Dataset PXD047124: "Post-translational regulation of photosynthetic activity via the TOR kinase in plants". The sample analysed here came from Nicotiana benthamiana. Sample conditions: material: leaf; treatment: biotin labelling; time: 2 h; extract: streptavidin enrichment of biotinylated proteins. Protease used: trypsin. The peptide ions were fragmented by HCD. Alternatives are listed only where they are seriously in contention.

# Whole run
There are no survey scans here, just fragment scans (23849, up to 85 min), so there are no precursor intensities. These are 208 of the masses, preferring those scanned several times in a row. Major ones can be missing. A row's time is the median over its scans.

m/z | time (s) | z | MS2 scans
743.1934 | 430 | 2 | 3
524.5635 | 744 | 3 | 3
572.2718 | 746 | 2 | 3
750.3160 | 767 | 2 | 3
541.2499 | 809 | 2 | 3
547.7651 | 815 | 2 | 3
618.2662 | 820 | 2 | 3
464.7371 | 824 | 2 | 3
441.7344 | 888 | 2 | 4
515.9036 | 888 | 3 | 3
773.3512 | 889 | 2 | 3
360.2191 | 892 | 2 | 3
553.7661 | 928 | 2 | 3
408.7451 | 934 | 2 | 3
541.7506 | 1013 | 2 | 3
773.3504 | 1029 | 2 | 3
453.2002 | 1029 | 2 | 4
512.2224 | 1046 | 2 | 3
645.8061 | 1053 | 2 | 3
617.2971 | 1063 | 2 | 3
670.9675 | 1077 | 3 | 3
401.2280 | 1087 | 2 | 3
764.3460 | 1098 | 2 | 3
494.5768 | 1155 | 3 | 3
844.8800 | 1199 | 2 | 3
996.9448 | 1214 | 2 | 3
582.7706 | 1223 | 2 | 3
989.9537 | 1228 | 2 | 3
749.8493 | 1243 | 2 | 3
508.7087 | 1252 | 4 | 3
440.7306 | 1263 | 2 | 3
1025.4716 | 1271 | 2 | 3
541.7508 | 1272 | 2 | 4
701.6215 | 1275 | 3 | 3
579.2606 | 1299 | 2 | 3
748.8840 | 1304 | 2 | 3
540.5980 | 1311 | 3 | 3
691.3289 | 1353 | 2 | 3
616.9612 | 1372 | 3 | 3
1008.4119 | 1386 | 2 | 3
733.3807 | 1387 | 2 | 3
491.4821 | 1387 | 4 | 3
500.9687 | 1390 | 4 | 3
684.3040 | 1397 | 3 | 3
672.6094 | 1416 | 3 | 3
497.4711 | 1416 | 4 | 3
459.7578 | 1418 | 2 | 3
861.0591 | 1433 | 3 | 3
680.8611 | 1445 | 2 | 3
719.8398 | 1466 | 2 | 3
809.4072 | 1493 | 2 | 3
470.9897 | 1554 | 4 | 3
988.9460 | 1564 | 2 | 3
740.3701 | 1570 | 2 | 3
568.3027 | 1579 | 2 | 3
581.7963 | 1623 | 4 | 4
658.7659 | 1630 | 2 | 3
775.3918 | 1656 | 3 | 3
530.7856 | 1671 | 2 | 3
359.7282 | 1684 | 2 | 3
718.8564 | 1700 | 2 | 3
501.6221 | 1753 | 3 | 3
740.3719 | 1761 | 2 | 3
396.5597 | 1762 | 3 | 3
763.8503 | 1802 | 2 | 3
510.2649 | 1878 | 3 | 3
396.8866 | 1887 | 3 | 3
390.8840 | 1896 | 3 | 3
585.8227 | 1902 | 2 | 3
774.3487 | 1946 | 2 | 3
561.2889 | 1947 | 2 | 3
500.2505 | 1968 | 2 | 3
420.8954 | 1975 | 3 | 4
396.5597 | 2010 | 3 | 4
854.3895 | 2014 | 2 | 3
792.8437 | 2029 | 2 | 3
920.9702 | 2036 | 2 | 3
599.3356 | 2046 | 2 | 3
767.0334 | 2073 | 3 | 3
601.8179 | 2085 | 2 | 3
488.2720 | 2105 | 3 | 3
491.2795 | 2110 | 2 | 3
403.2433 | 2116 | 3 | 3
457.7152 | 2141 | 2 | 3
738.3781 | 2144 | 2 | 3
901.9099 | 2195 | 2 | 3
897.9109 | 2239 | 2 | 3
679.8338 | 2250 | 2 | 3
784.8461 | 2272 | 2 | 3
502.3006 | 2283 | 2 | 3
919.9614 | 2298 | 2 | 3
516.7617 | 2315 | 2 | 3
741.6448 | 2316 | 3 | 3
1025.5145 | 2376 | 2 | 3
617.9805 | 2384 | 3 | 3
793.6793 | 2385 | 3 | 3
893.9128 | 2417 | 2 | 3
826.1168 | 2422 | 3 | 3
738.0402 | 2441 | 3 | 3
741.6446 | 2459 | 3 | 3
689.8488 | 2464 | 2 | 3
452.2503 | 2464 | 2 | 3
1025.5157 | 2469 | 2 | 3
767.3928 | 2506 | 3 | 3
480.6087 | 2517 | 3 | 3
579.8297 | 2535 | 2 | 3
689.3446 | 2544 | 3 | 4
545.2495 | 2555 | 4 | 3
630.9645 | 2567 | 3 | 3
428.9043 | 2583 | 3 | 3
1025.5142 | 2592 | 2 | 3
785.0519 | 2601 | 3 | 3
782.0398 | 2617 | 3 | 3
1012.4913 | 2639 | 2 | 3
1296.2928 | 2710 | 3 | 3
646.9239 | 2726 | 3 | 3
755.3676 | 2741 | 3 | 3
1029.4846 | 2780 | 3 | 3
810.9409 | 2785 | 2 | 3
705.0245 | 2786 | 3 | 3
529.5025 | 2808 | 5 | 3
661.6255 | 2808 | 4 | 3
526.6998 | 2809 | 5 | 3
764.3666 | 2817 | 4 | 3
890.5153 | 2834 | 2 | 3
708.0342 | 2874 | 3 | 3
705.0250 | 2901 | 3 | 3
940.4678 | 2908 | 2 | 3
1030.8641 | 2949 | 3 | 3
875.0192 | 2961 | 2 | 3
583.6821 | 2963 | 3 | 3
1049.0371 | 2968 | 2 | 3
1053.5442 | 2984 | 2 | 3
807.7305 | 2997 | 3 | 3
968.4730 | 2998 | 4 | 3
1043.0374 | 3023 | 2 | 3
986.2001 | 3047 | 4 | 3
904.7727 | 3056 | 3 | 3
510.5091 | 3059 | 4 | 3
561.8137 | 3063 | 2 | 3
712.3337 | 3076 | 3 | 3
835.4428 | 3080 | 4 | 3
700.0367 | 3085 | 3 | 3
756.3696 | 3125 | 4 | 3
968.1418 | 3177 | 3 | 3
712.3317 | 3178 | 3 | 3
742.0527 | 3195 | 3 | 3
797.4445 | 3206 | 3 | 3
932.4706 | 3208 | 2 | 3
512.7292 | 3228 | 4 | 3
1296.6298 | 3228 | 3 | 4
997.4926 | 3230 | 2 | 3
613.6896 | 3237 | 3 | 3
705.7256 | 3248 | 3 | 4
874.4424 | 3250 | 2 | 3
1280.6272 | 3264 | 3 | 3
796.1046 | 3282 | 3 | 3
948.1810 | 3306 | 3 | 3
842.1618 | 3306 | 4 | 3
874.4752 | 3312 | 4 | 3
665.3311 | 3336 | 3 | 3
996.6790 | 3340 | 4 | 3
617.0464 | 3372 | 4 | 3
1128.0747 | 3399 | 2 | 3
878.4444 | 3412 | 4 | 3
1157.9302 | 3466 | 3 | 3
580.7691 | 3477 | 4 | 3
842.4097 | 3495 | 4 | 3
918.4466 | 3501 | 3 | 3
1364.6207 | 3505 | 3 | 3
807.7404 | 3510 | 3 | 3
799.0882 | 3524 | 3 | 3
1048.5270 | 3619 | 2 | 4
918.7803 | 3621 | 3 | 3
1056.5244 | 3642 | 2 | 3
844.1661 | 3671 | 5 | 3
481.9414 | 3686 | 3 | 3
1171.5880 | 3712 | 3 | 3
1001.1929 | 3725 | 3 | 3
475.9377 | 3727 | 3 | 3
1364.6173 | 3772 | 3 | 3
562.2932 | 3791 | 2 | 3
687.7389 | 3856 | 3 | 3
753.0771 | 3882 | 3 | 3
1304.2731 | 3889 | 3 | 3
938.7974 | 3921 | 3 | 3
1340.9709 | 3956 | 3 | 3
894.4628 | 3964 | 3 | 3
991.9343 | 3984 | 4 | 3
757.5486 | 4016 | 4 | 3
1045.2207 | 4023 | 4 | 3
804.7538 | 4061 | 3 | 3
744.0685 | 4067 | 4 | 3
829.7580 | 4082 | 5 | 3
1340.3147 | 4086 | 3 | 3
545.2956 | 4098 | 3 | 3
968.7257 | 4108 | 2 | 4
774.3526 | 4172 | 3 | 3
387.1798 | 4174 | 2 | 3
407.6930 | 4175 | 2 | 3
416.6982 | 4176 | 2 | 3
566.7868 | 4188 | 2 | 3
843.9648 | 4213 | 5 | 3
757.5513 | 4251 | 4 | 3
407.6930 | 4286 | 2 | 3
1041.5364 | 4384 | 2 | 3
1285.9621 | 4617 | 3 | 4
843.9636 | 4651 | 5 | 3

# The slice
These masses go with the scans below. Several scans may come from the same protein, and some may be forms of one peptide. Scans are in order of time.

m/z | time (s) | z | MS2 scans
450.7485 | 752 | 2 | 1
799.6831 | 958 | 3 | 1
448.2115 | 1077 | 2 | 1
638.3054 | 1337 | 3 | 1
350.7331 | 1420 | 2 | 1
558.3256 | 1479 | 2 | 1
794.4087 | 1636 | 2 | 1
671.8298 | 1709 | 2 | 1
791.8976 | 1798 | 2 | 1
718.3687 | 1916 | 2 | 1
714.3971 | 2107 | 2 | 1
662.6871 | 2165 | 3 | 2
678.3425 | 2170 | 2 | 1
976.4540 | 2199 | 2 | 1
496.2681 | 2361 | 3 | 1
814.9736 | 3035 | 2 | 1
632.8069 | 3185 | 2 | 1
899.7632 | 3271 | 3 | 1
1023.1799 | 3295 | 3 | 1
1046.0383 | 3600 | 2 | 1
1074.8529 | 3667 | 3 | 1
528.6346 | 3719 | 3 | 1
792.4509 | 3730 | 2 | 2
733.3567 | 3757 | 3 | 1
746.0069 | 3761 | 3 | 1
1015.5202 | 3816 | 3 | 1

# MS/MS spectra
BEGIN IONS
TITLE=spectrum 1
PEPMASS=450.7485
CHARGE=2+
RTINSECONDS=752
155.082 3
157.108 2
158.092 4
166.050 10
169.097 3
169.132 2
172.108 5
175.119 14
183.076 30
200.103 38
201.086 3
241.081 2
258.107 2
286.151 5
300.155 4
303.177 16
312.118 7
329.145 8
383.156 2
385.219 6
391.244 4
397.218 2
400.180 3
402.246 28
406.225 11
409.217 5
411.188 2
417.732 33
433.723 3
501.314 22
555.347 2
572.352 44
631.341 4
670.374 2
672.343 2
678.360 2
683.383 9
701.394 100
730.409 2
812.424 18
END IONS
Ion assignments: y1 175.119; y3 303.177; y4 402.246; y5 501.314; y6 572.352; y7 701.394; b2 200.103; b3 329.145; b4 400.180; y1-18 157.108; y1-17 158.092; y3-17 286.151; y4-17 385.219; y7-18 683.383; y8-17 812.424; y8-18^2 406.225; b2-17 183.076; b3-17 312.118; b4-17 383.156; a2 172.108; internal-EA 201.086; internal-QE 258.107; internal-EAV 300.155
Plausible peptides: {"AQEAVVGAR": "99%"}

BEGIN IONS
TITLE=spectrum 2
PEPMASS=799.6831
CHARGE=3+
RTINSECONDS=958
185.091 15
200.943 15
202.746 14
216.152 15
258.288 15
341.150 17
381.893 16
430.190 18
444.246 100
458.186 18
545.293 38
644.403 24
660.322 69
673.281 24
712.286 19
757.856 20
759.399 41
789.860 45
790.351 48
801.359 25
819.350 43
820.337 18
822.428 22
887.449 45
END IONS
Ion assignments: y4 444.246; y5 545.293; y6 660.322; y7 759.399; y8 887.449; y15^2 789.860; b5 430.190; b10 819.350; y15-64^2 757.856; b8-18 673.281; internal-PS 185.091; internal-PSSGE 458.186
Plausible peptides: {"AAGTESSSGAPSSGESM(ox)QVDTPAEK": "85%"}

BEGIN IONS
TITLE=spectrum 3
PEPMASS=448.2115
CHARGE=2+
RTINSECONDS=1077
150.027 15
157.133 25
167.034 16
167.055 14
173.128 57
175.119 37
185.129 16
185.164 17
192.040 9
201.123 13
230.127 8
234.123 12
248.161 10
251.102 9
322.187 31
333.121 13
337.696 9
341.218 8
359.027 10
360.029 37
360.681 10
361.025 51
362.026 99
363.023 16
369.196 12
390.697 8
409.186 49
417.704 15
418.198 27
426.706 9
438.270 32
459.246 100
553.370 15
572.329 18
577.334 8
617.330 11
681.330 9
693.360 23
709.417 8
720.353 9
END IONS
Ion assignments: y1 175.119; y2 322.187; y3 459.246; y5 693.360
Plausible peptides: {"SDHPHFR": "60%"}

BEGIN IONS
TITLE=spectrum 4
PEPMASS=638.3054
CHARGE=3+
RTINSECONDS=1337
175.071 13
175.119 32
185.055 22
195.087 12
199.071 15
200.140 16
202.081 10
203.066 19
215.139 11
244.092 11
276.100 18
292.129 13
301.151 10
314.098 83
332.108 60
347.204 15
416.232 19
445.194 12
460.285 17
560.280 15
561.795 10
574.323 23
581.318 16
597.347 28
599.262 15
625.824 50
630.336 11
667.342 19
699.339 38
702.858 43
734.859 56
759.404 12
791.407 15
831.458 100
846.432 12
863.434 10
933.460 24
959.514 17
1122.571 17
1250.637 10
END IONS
Ion assignments: y1 175.119; y3 347.204; y4 460.285; y5 597.347; y7 831.458; y7^2 416.232; y8 959.514; y9 1122.571; y9^2 561.795; y11 1250.637; y11^2 625.824; y12^2 699.339; y13^2 734.859; y14^2 791.407; b2 203.066; b3 332.108; b4 445.194; y12-64^2 667.342; y13-64^2 702.858; y14-64^2 759.404; b2-18 185.055; b3-18 314.098; b6-64 599.262; a2 175.071; internal-AM(ox)G 276.100; internal-YQ 292.129
Plausible peptides: {"DSEIAM(ox)GAYQPHHLATR": "99%"}

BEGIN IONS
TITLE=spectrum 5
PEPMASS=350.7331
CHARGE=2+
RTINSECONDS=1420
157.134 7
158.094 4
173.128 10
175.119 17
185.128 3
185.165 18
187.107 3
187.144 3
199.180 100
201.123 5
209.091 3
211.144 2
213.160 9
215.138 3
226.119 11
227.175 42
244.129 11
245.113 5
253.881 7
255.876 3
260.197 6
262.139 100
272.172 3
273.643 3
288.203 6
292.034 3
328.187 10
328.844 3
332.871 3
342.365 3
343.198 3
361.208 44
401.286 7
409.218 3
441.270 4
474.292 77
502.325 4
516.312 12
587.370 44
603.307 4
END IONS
Ion assignments: no assignments
Plausible peptides: no confident match

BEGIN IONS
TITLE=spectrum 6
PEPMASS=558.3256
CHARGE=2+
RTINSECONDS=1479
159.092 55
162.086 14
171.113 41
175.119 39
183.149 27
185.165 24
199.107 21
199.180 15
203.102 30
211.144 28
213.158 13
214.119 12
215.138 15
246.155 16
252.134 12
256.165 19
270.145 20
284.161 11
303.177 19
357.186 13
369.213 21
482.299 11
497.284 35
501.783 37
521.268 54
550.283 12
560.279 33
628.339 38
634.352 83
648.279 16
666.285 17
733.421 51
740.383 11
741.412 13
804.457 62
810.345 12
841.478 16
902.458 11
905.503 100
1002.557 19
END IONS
Ion assignments: y1 175.119; y2 246.155; y5 521.268; y6 634.352; y7 733.421; y8 804.457; y9 905.503; y10 1002.557; y10^2 501.783; b2 211.144; b5 482.299; y5-18^2 252.134; a2 183.149; internal-AV 171.113; internal-VL-28 185.165; internal-PT 199.107; internal-VL 213.158; internal-PTA 270.145; internal-PTAV 369.213
Plausible peptides: {"LPTAVLSTSAR": "99%"}

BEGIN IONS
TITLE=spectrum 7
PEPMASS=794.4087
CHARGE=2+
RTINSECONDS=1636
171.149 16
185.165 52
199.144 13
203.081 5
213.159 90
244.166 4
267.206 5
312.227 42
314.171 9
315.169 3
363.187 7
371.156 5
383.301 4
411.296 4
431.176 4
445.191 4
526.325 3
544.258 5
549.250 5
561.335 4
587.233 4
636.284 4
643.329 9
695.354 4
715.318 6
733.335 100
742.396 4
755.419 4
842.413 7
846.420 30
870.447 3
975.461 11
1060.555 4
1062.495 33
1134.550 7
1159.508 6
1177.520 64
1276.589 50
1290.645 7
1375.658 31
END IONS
Ion assignments: y3 363.187; y5 549.250; y6 636.284; y7 733.335; y8 846.420; y9 975.461; y10 1062.495; y11 1177.520; y12 1276.589; y13 1375.658; b2 213.159; b3 312.227; b4 411.296; b5 526.325; b7 742.396; y7-18 715.318; y11-18 1159.508; a2 185.165; a4 383.301; internal-VV-28 171.149; internal-VV 199.144; internal-VVD 314.171; internal-PSGE 371.156; internal-VDSE 431.176; internal-DSEL 445.191; internal-PSGESE 587.233
Plausible peptides: {"IVVVDSELPSGESEK": "99%"}

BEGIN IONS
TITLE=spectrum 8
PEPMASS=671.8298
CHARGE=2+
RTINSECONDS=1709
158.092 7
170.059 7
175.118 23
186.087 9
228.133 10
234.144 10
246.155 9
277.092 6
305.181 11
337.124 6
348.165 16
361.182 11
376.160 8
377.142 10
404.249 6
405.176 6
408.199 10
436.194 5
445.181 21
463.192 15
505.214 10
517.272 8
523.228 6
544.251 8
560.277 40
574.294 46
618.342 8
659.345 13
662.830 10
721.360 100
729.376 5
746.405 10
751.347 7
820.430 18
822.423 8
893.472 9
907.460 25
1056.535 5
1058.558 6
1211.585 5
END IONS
Ion assignments: y2 234.144; y3 305.181; y4 404.249; y6 618.342; y7 746.405; y8 893.472; y9 1056.535; b2 186.087; y7-17 729.376; a2 158.092; precursor-18^2 662.830
Plausible peptides: {"QGTYFQDVVASK": "90%"}

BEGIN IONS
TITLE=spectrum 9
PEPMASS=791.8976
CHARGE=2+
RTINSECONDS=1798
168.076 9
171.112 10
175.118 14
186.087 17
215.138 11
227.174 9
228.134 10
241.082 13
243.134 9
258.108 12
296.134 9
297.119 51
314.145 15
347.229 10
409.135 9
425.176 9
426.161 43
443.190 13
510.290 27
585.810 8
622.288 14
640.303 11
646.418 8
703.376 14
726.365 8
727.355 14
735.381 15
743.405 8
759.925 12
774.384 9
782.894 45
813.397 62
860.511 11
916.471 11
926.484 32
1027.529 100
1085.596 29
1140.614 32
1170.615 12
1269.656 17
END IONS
Ion assignments: y3 347.229; y4 510.290; y6 726.365; y7 813.397; y8 926.484; y9 1027.529; y10 1140.614; y11 1269.656; b2 186.087; b3 314.145; b4 443.190; b2-18 168.076; b3-18 296.134; b3-17 297.119; b4-18 425.176; b4-17 426.161; precursor-18^2 782.894; internal-IT 215.138; internal-EI 243.134; internal-QE 258.108
Plausible peptides: {"QGQEITISTDYSIK": "90%"}

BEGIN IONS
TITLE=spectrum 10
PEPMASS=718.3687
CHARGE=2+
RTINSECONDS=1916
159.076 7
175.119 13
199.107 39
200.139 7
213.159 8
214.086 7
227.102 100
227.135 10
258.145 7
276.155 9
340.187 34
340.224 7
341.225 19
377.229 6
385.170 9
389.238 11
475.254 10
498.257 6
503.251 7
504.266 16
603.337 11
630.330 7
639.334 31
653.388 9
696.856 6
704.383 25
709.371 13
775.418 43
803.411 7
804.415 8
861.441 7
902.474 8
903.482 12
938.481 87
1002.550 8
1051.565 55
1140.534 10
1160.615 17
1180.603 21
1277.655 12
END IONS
Ion assignments: y2 276.155; y3 389.238; y4 504.266; y5 603.337; y6 704.383; y7 775.418; y8 938.481; y9 1051.565; y10 1180.603; y11 1277.655; y11^2 639.334; b2 159.076; b4 385.170; b5 498.257; y2-18 258.145; y11-18^2 630.330; internal-TP 199.107; internal-PE 227.102; internal-PEI 340.187; internal-PEIY 503.251
Plausible peptides: {"GTPEIYATVDLEK": "99%"}

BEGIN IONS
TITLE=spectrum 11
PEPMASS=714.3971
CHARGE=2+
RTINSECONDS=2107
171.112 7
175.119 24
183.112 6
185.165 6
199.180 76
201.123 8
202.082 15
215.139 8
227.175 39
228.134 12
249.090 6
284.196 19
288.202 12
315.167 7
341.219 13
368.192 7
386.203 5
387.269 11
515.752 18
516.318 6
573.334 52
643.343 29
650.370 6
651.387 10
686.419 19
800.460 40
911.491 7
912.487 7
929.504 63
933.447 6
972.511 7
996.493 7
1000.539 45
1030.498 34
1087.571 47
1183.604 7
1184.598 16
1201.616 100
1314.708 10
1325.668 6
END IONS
Ion assignments: y1 175.119; y2 288.202; y3 387.269; y4 516.318; y5 573.334; y6 686.419; y7 800.460; y8 929.504; y9 1000.539; y10 1087.571; y11 1201.616; y12 1314.708; b2 227.175; b3 341.219; y8-18 911.491; y11-18 1183.604; y11-17 1184.598; a2 199.180; internal-LG 171.112; internal-NS 202.082; internal-LN 228.134; internal-LNS 315.167; internal-LNSA 386.203; y8-18+i 912.487
Plausible peptides: {"ILNSAENLGEVLR": "99%"}

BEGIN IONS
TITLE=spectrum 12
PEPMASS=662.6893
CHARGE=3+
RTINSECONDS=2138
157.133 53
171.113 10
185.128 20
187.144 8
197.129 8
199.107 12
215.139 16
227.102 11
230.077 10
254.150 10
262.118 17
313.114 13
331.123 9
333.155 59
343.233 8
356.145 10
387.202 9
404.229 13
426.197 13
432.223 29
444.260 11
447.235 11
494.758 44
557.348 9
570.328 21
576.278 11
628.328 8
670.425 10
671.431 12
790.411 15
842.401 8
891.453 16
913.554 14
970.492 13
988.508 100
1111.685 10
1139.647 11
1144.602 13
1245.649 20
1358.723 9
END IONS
Ion assignments: y3 447.235; y4 576.278; y6 790.411; y7 891.453; y8 988.508; y8^2 494.758; y10 1144.602; y11 1245.649; y12 1358.723; b2 185.128; b6 628.328; y8-18 970.492; a2 157.133; internal-PT-28 171.113; internal-TI-28 187.144; internal-VP 197.129; internal-PT 199.107; internal-TI 215.139; internal-ND 230.077; internal-GVP 254.150; internal-NDT-18 313.114; internal-NDT 331.123
Plausible peptides: {"ALNDTIITGVPTTIEYHK": "99%"}

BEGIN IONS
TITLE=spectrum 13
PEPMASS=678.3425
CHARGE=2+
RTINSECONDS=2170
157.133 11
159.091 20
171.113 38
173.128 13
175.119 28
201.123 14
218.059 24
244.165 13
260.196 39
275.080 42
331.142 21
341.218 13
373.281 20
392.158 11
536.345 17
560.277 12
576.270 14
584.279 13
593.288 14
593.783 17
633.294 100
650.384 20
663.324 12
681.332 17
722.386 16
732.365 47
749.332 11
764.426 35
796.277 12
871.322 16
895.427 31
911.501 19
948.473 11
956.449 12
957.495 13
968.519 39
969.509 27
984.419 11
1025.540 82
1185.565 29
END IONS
Ion assignments: y2 260.196; y3 373.281; y4 536.345; y5 650.384; y6 764.426; y7 911.501; y8 968.519; y9 1025.540; y10 1185.565; y10^2 593.288; b2 171.113; b3 331.142; internal-C(cam)GG 275.080; internal-NNY 392.158
Plausible peptides: {"GLC(cam)GGFNNYLIK": "99%"}

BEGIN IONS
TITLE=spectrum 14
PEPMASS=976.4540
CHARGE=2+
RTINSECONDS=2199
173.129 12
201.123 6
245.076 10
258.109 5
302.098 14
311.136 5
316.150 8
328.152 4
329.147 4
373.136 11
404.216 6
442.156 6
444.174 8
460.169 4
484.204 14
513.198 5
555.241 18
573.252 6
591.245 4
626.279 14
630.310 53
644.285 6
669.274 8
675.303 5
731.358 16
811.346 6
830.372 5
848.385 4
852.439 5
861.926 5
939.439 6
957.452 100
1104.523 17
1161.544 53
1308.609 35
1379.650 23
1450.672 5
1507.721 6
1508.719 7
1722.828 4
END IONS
Ion assignments: y4 404.216; y6 630.310; y7 731.358; y9 957.452; y10 1104.523; y11 1161.544; y12 1308.609; y13 1379.650; y14 1450.672; y15 1507.721; b2 201.123; b3 316.150; b6 573.252; b7 644.285; b9 848.385; y9-18 939.439; b5-18 484.204; b6-18 555.241; b7-18 626.279; b9-18 830.372; a2 173.129; internal-DE 245.076; internal-EGA 258.109; internal-DEG 302.098; internal-PET 328.152; internal-EGAA 329.147; internal-DEGA 373.136; internal-PETPED 669.274; y15+i 1508.719
Plausible peptides: {"SIDEGAAFGFPETPEDAAK": "99%"}

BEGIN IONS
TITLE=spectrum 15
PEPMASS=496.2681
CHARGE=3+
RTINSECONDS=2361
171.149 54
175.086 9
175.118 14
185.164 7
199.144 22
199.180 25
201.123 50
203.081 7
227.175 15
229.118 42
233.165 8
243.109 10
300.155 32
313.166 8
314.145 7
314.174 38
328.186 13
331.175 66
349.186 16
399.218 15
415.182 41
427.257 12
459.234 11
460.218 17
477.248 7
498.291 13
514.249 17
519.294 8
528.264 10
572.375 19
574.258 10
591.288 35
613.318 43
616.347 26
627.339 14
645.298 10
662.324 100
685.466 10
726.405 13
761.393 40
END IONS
Ion assignments: no assignments
Plausible peptides: not identified

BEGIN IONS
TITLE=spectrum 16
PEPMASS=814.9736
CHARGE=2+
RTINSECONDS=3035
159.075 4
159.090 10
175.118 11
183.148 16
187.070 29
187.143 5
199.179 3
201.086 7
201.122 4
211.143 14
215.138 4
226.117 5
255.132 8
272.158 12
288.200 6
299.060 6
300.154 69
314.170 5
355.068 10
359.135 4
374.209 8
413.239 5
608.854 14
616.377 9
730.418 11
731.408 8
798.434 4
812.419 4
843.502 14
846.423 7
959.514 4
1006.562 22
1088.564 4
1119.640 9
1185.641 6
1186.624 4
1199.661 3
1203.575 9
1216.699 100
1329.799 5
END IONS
Ion assignments: y1 175.118; y2 288.200; y5 616.377; y6 730.418; y7 843.502; y8 1006.562; y9 1119.640; y10 1216.699; y10^2 608.854; b2 187.070; b3 300.154; b4 413.239; y10-17 1199.661; a2 159.075; a3 272.158; internal-LP-28 183.148; internal-LP 211.143
Plausible peptides: {"DALLPLYLNSQILR": "99%"}

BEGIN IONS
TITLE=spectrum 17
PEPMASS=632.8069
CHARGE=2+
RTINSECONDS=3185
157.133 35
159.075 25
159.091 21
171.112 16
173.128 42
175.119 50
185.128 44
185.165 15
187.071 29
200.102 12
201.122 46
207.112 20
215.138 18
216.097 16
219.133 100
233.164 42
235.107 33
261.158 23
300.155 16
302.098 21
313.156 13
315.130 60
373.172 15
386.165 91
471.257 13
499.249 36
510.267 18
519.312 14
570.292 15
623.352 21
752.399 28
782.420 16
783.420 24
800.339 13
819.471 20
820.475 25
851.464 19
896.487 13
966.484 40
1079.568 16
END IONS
Ion assignments: y2 219.133; b2 187.071; b3 315.130; b4 386.165; b5 499.249; b6 570.292; b8 800.339; y2-18 201.122; a2 159.075; a5 471.257; internal-IAD 300.155; internal-ADD 302.098
Plausible peptides: {"DAQAIADDVFSL": "99%"}

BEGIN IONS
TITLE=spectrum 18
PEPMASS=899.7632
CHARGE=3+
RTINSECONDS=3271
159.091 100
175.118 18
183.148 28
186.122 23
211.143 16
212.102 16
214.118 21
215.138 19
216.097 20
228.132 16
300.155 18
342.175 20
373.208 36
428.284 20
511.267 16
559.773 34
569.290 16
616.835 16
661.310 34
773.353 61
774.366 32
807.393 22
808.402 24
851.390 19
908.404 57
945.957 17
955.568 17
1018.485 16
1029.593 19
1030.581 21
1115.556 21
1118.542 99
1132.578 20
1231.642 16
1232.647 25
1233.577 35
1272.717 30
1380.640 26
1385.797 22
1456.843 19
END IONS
Ion assignments: y7 661.310; y8 851.390; y9 908.404; y11 1118.542; y11^2 559.773; y12 1233.577; y13 1380.640; y18^2 945.957; b2 215.138; b4 373.208; b8 807.393; b11 1018.485; b6-18 569.290; internal-PL-28 183.148; internal-PL 211.143; internal-PGG 212.102; internal-GGL 228.132; internal-PGGLW 511.267; imm W 159.091
Plausible peptides: {"LTGTDVGYPGGLWFDPLGW(kyn)GSGSPEK": "40%"}

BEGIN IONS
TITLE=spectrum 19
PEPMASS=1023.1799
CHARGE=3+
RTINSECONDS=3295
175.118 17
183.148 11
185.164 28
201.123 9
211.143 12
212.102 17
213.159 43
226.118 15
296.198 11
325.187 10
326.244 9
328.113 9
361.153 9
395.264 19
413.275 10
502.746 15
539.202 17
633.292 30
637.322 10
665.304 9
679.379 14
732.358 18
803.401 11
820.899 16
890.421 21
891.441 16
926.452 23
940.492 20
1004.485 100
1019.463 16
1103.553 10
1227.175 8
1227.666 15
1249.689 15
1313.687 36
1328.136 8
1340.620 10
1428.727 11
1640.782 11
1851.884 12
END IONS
Ion assignments: no assignments
Plausible peptides: not identified

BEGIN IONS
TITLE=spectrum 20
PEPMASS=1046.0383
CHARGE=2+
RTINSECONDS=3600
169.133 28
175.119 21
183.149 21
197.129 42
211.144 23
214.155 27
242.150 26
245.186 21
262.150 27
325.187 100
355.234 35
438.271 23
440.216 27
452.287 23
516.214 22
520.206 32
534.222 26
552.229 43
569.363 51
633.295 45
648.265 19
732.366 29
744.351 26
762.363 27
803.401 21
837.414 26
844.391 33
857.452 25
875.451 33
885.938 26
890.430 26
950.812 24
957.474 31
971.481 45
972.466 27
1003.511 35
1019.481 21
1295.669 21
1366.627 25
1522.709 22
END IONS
Ion assignments: y2 245.186; y5 569.363; b5 552.229; b7 762.363; b8 875.451; b9 1003.511; b13 1522.709; y3-18 355.234; b5-18 534.222; b7-18 744.351; b8-18 857.452; internal-PVQ 325.187; internal-PVQI 438.271; internal-QDPV 440.216; internal-PILQ 452.287; internal-FEQD 520.206
Plausible peptides: {"TTDFSPILQFEQDPVQIL": "90%"}

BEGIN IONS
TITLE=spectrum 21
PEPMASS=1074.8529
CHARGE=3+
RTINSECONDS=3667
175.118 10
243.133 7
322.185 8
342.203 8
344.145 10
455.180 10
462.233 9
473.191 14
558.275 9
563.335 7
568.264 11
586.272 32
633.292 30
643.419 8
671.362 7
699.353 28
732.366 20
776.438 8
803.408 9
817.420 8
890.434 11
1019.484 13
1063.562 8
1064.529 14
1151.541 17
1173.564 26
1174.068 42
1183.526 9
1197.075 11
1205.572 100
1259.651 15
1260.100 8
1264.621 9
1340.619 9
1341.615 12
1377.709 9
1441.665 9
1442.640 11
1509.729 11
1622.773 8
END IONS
Ion assignments: y1 175.118; y2 322.185; y6 776.438; y8 1063.562; y13 1622.773; y20^2 1205.572; b2 243.133; b4 473.191; b5 586.272; b6 699.353; y20-64^2 1173.564; b4-18 455.180; b5-18 568.264; a5 558.275; a6 671.362; internal-DII 342.203; internal-LDD 344.145; y20-64^2+i 1174.068
Plausible peptides: {"ELDDIIIPPSPVM(ox)YLDDSETWNVQLFR at M+1": "80%"}

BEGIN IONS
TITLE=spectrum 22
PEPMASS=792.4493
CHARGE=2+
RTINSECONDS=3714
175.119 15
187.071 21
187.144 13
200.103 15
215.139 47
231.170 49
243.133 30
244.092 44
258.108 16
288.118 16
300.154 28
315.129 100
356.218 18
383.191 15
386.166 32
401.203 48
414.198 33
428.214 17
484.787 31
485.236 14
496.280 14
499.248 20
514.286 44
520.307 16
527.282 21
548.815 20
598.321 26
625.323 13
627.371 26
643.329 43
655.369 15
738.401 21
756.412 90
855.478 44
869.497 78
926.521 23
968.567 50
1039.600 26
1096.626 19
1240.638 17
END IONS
Ion assignments: y2 231.170; b2 215.139; b4 401.203; b5 514.286; b6 627.371; b7 756.412; b8 869.497; b9 968.567; b10 1039.600; b11 1096.626; y6-18 527.282; y7-18 598.321; b4-18 383.191; b5-18 496.280; b7-18 738.401; a2 187.144; internal-GE 187.071; internal-AGA 200.103; internal-EI 243.133; internal-GAD 244.092; internal-ADA 258.108; internal-TGE 288.118; internal-GEI 300.154; internal-AGAD 315.129; internal-EIL 356.218
Plausible peptides: {"ITGEILEIVAGADALV": "99%"}

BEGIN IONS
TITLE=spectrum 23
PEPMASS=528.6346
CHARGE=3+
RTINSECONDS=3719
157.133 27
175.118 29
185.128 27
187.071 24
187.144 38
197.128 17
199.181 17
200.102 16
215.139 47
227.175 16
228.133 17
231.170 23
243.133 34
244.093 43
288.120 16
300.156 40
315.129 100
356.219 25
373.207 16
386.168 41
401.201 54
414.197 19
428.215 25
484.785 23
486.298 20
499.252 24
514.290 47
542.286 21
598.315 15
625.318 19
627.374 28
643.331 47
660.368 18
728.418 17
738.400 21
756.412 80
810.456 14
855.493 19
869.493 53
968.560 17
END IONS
Same neutral mass as scan 22, in a different charge state and at about the same time. The peaks in common include that scan's b2, b4, b5, b6, b7, b8, b9 and y2.
Ion assignments: y2 231.170; b2 215.139; b4 401.201; b5 514.290; b6 627.374; b7 756.412; b8 869.493; b9 968.560; y7-18 598.315; y9-18 810.456; b2-18 197.128; b7-18 738.400; a2 187.144; a4 373.207; a7 728.418; internal-AGA 200.102; internal-VAG 228.133; internal-GAD 244.093; internal-TGE 288.120; internal-GEI 300.156; internal-AGAD 315.129; internal-EIL 356.219
Plausible peptides: {"ITGEILEIVAGADALV": "99%"}

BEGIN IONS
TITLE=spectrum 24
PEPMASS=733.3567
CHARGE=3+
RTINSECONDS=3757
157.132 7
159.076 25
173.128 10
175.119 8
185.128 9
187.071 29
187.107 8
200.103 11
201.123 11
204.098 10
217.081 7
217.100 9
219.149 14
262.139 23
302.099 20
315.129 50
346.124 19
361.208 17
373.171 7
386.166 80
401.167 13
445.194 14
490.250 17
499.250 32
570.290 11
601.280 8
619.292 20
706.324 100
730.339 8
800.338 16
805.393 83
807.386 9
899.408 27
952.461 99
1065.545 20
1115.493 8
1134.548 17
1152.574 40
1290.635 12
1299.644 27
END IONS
Compared with scan 17, this peptide measures about 933.45 Da heavier. The peaks in common include that scan's b2, b3, b4, b5, b6 and b8. Shifted by that mass: that scan's y2 to 1152.574 (y10 here).
Ion assignments: y2 262.139; y3 361.208; y4 490.250; y5 619.292; y6 706.324; y7 805.393; y8 952.461; y9 1065.545; y10 1152.574; y11 1299.644; b2 187.071; b3 315.129; b4 386.166; b5 499.250; b6 570.290; b8 800.338; b9 899.408; y5-18 601.280; b11-18 1115.493; a2 159.076; internal-AI-28 157.132; internal-SL-28 173.128; internal-AI 185.128; internal-VS 187.107; internal-AQ 200.103; internal-SL 201.123; internal-SE 217.081; internal-ADD 302.099; internal-SEE 346.124; internal-ADDV 401.167; internal-VSEE 445.194
Plausible peptides: {"DAQAIADDVFSLFVSEEVDK": "99%"}

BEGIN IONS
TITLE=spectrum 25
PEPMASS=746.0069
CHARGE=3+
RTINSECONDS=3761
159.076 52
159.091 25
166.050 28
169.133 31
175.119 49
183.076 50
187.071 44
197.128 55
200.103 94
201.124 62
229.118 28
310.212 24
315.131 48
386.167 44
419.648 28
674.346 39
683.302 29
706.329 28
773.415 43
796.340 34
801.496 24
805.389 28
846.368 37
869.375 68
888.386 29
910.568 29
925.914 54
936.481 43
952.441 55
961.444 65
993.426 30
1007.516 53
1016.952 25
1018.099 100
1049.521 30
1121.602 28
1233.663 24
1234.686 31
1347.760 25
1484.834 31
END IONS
Ion assignments: y6 706.329; y7 805.389; y15^2 869.375; y16^2 925.914; y17^2 961.444; b2 187.071; b3 315.131; b4 386.167; y17-18^2 952.441; y18-17^2 1016.952; a2 159.076
Plausible peptides: {"DAQAIADDVFSLFVSEEVDK and a potassium ion in place of a proton (+37.956 Da), position not fixed by the fragments": "40%"}

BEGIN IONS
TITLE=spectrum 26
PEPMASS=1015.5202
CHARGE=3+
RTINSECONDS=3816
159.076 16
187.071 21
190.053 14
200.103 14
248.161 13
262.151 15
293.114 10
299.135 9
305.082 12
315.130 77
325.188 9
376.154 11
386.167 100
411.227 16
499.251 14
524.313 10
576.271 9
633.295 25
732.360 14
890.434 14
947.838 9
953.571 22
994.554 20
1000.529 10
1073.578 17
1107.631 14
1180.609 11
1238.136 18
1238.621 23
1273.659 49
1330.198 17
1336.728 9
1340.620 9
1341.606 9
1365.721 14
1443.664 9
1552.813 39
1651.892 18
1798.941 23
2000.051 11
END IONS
Compared with scan 24, the neutral mass is about 846.49 Da heavier. Shared peaks include that scan's b2, b3, b4 and b5. Moved by the same mass: that scan's y4 to 1336.728 (y11 here), y6 to 1552.813 (y13 here), y7 to 1651.892 (y14 here), y8 to 1798.941 (y15 here).
Ion assignments: y2 248.161; y3 411.227; y4 524.313; y11 1336.728; y13 1552.813; y14 1651.892; y15 1798.941; y18^2 1073.578; y20^2 1180.609; y21^2 1238.136; y22^2 1273.659; y23^2 1330.198; y24^2 1365.721; b2 187.071; b3 315.130; b4 386.167; b5 499.251; a2 159.076; internal-AQ 200.103
Plausible peptides: {"DAQAIADDVFSLFVSEEVDKVELLYTK": "99%"}

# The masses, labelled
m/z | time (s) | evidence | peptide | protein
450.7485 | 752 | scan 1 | AQEAVVGAR | ATPC
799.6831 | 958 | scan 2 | AAGTESSSGAPSSGESM(ox)QVDTPAEK | 26S proteasome non-ATPase regulatory subunit 1 homolog (A0A1U7VI00)
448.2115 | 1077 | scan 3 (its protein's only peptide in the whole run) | SDHPHFR (uncertain) | Membrane-bound transcription factor site-1 protease-like (A0A1U7W135), if the peptide is right (rests on one peptide)
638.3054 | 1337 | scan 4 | DSEIAM(ox)GAYQPHHLATR | PLD1
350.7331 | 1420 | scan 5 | unknown | -
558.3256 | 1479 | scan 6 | LPTAVLSTSAR | 26S proteasome non-ATPase regulatory subunit 1 homolog (A0A1U7VI00)
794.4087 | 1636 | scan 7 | IVVVDSELPSGESEK | PLD1
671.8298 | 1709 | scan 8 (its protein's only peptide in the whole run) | QGTYFQDVVASK | Uncharacterized protein LOC104223818 (A0A1U7WG62) (rests on one peptide)
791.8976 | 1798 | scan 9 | QGQEITISTDYSIK | Pyruvate kinase, cytosolic isozyme (Q42954)
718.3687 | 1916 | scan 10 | GTPEIYATVDLEK | a variant or close relative of PLD1
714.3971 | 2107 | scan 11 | ILNSAENLGEVLR | Transmembrane 9 superfamily member (A0A1U7WVR8)
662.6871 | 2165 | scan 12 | ALNDTIITGVPTTIEYHK | Biotin carboxylase (A0A1U7VAS9)
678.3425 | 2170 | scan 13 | GLC(cam)GGFNNYLIK | ATPC
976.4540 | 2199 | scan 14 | SIDEGAAFGFPETPEDAAK | PLD1
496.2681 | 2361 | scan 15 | unknown | -
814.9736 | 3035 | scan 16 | DALLPLYLNSQILR | ATPC
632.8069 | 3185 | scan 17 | DAQAIADDVFSL | ATPC
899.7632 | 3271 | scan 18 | LTGTDVGYPGGLWFDPLGW(kyn)GSGSPEK (only a guess) | Chlorophyll a-b binding protein, chloroplastic (A0A1U7W986), if the peptide is right
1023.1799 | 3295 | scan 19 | unknown | -
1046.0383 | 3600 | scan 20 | TTDFSPILQFEQDPVQIL | ATPC
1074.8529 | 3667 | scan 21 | ELDDIIIPPSPVM(ox)YLDDSETWNVQLFR at M+1 (uncertain) | a variant or close relative of PLD1, if the peptide is right
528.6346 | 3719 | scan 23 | ITGEILEIVAGADALV | ATPC
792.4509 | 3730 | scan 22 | ITGEILEIVAGADALV | ATPC
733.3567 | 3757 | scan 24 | DAQAIADDVFSLFVSEEVDK | ATPC
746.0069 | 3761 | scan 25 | DAQAIADDVFSLFVSEEVDK, carrying a potassium ion in place of a proton (+37.956 Da) at an undetermined site (only a guess) | ATPC, if the peptide is right
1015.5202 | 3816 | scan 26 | DAQAIADDVFSLFVSEEVDKVELLYTK | ATPC

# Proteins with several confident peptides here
- Scans 1, 13, 16, 17, 20, 22, 23, 24 and 26: 8 peptides of ATP synthase gamma chain, chloroplastic (ATPC, P29790, Nicotiana tabacum). These scans cover residues 88-96, 141-152, 203-229, 288-319 and 362-377 of its 377 residues. Scan 25 may belong here too.
- Scans 2 and 6: 2 peptides of 26S proteasome non-ATPase regulatory subunit 1 homolog (LOC104216223, A0A1U7VI00, Nicotiana sylvestris). These scans cover residues 844-854 and 872-896 of its 996 residues.
- Scans 4, 7, 10 and 14: 4 peptides of Phospholipase D alpha 1 (PLD1, P93400, Nicotiana tabacum) or of its close relatives. Scan 21 may belong here too.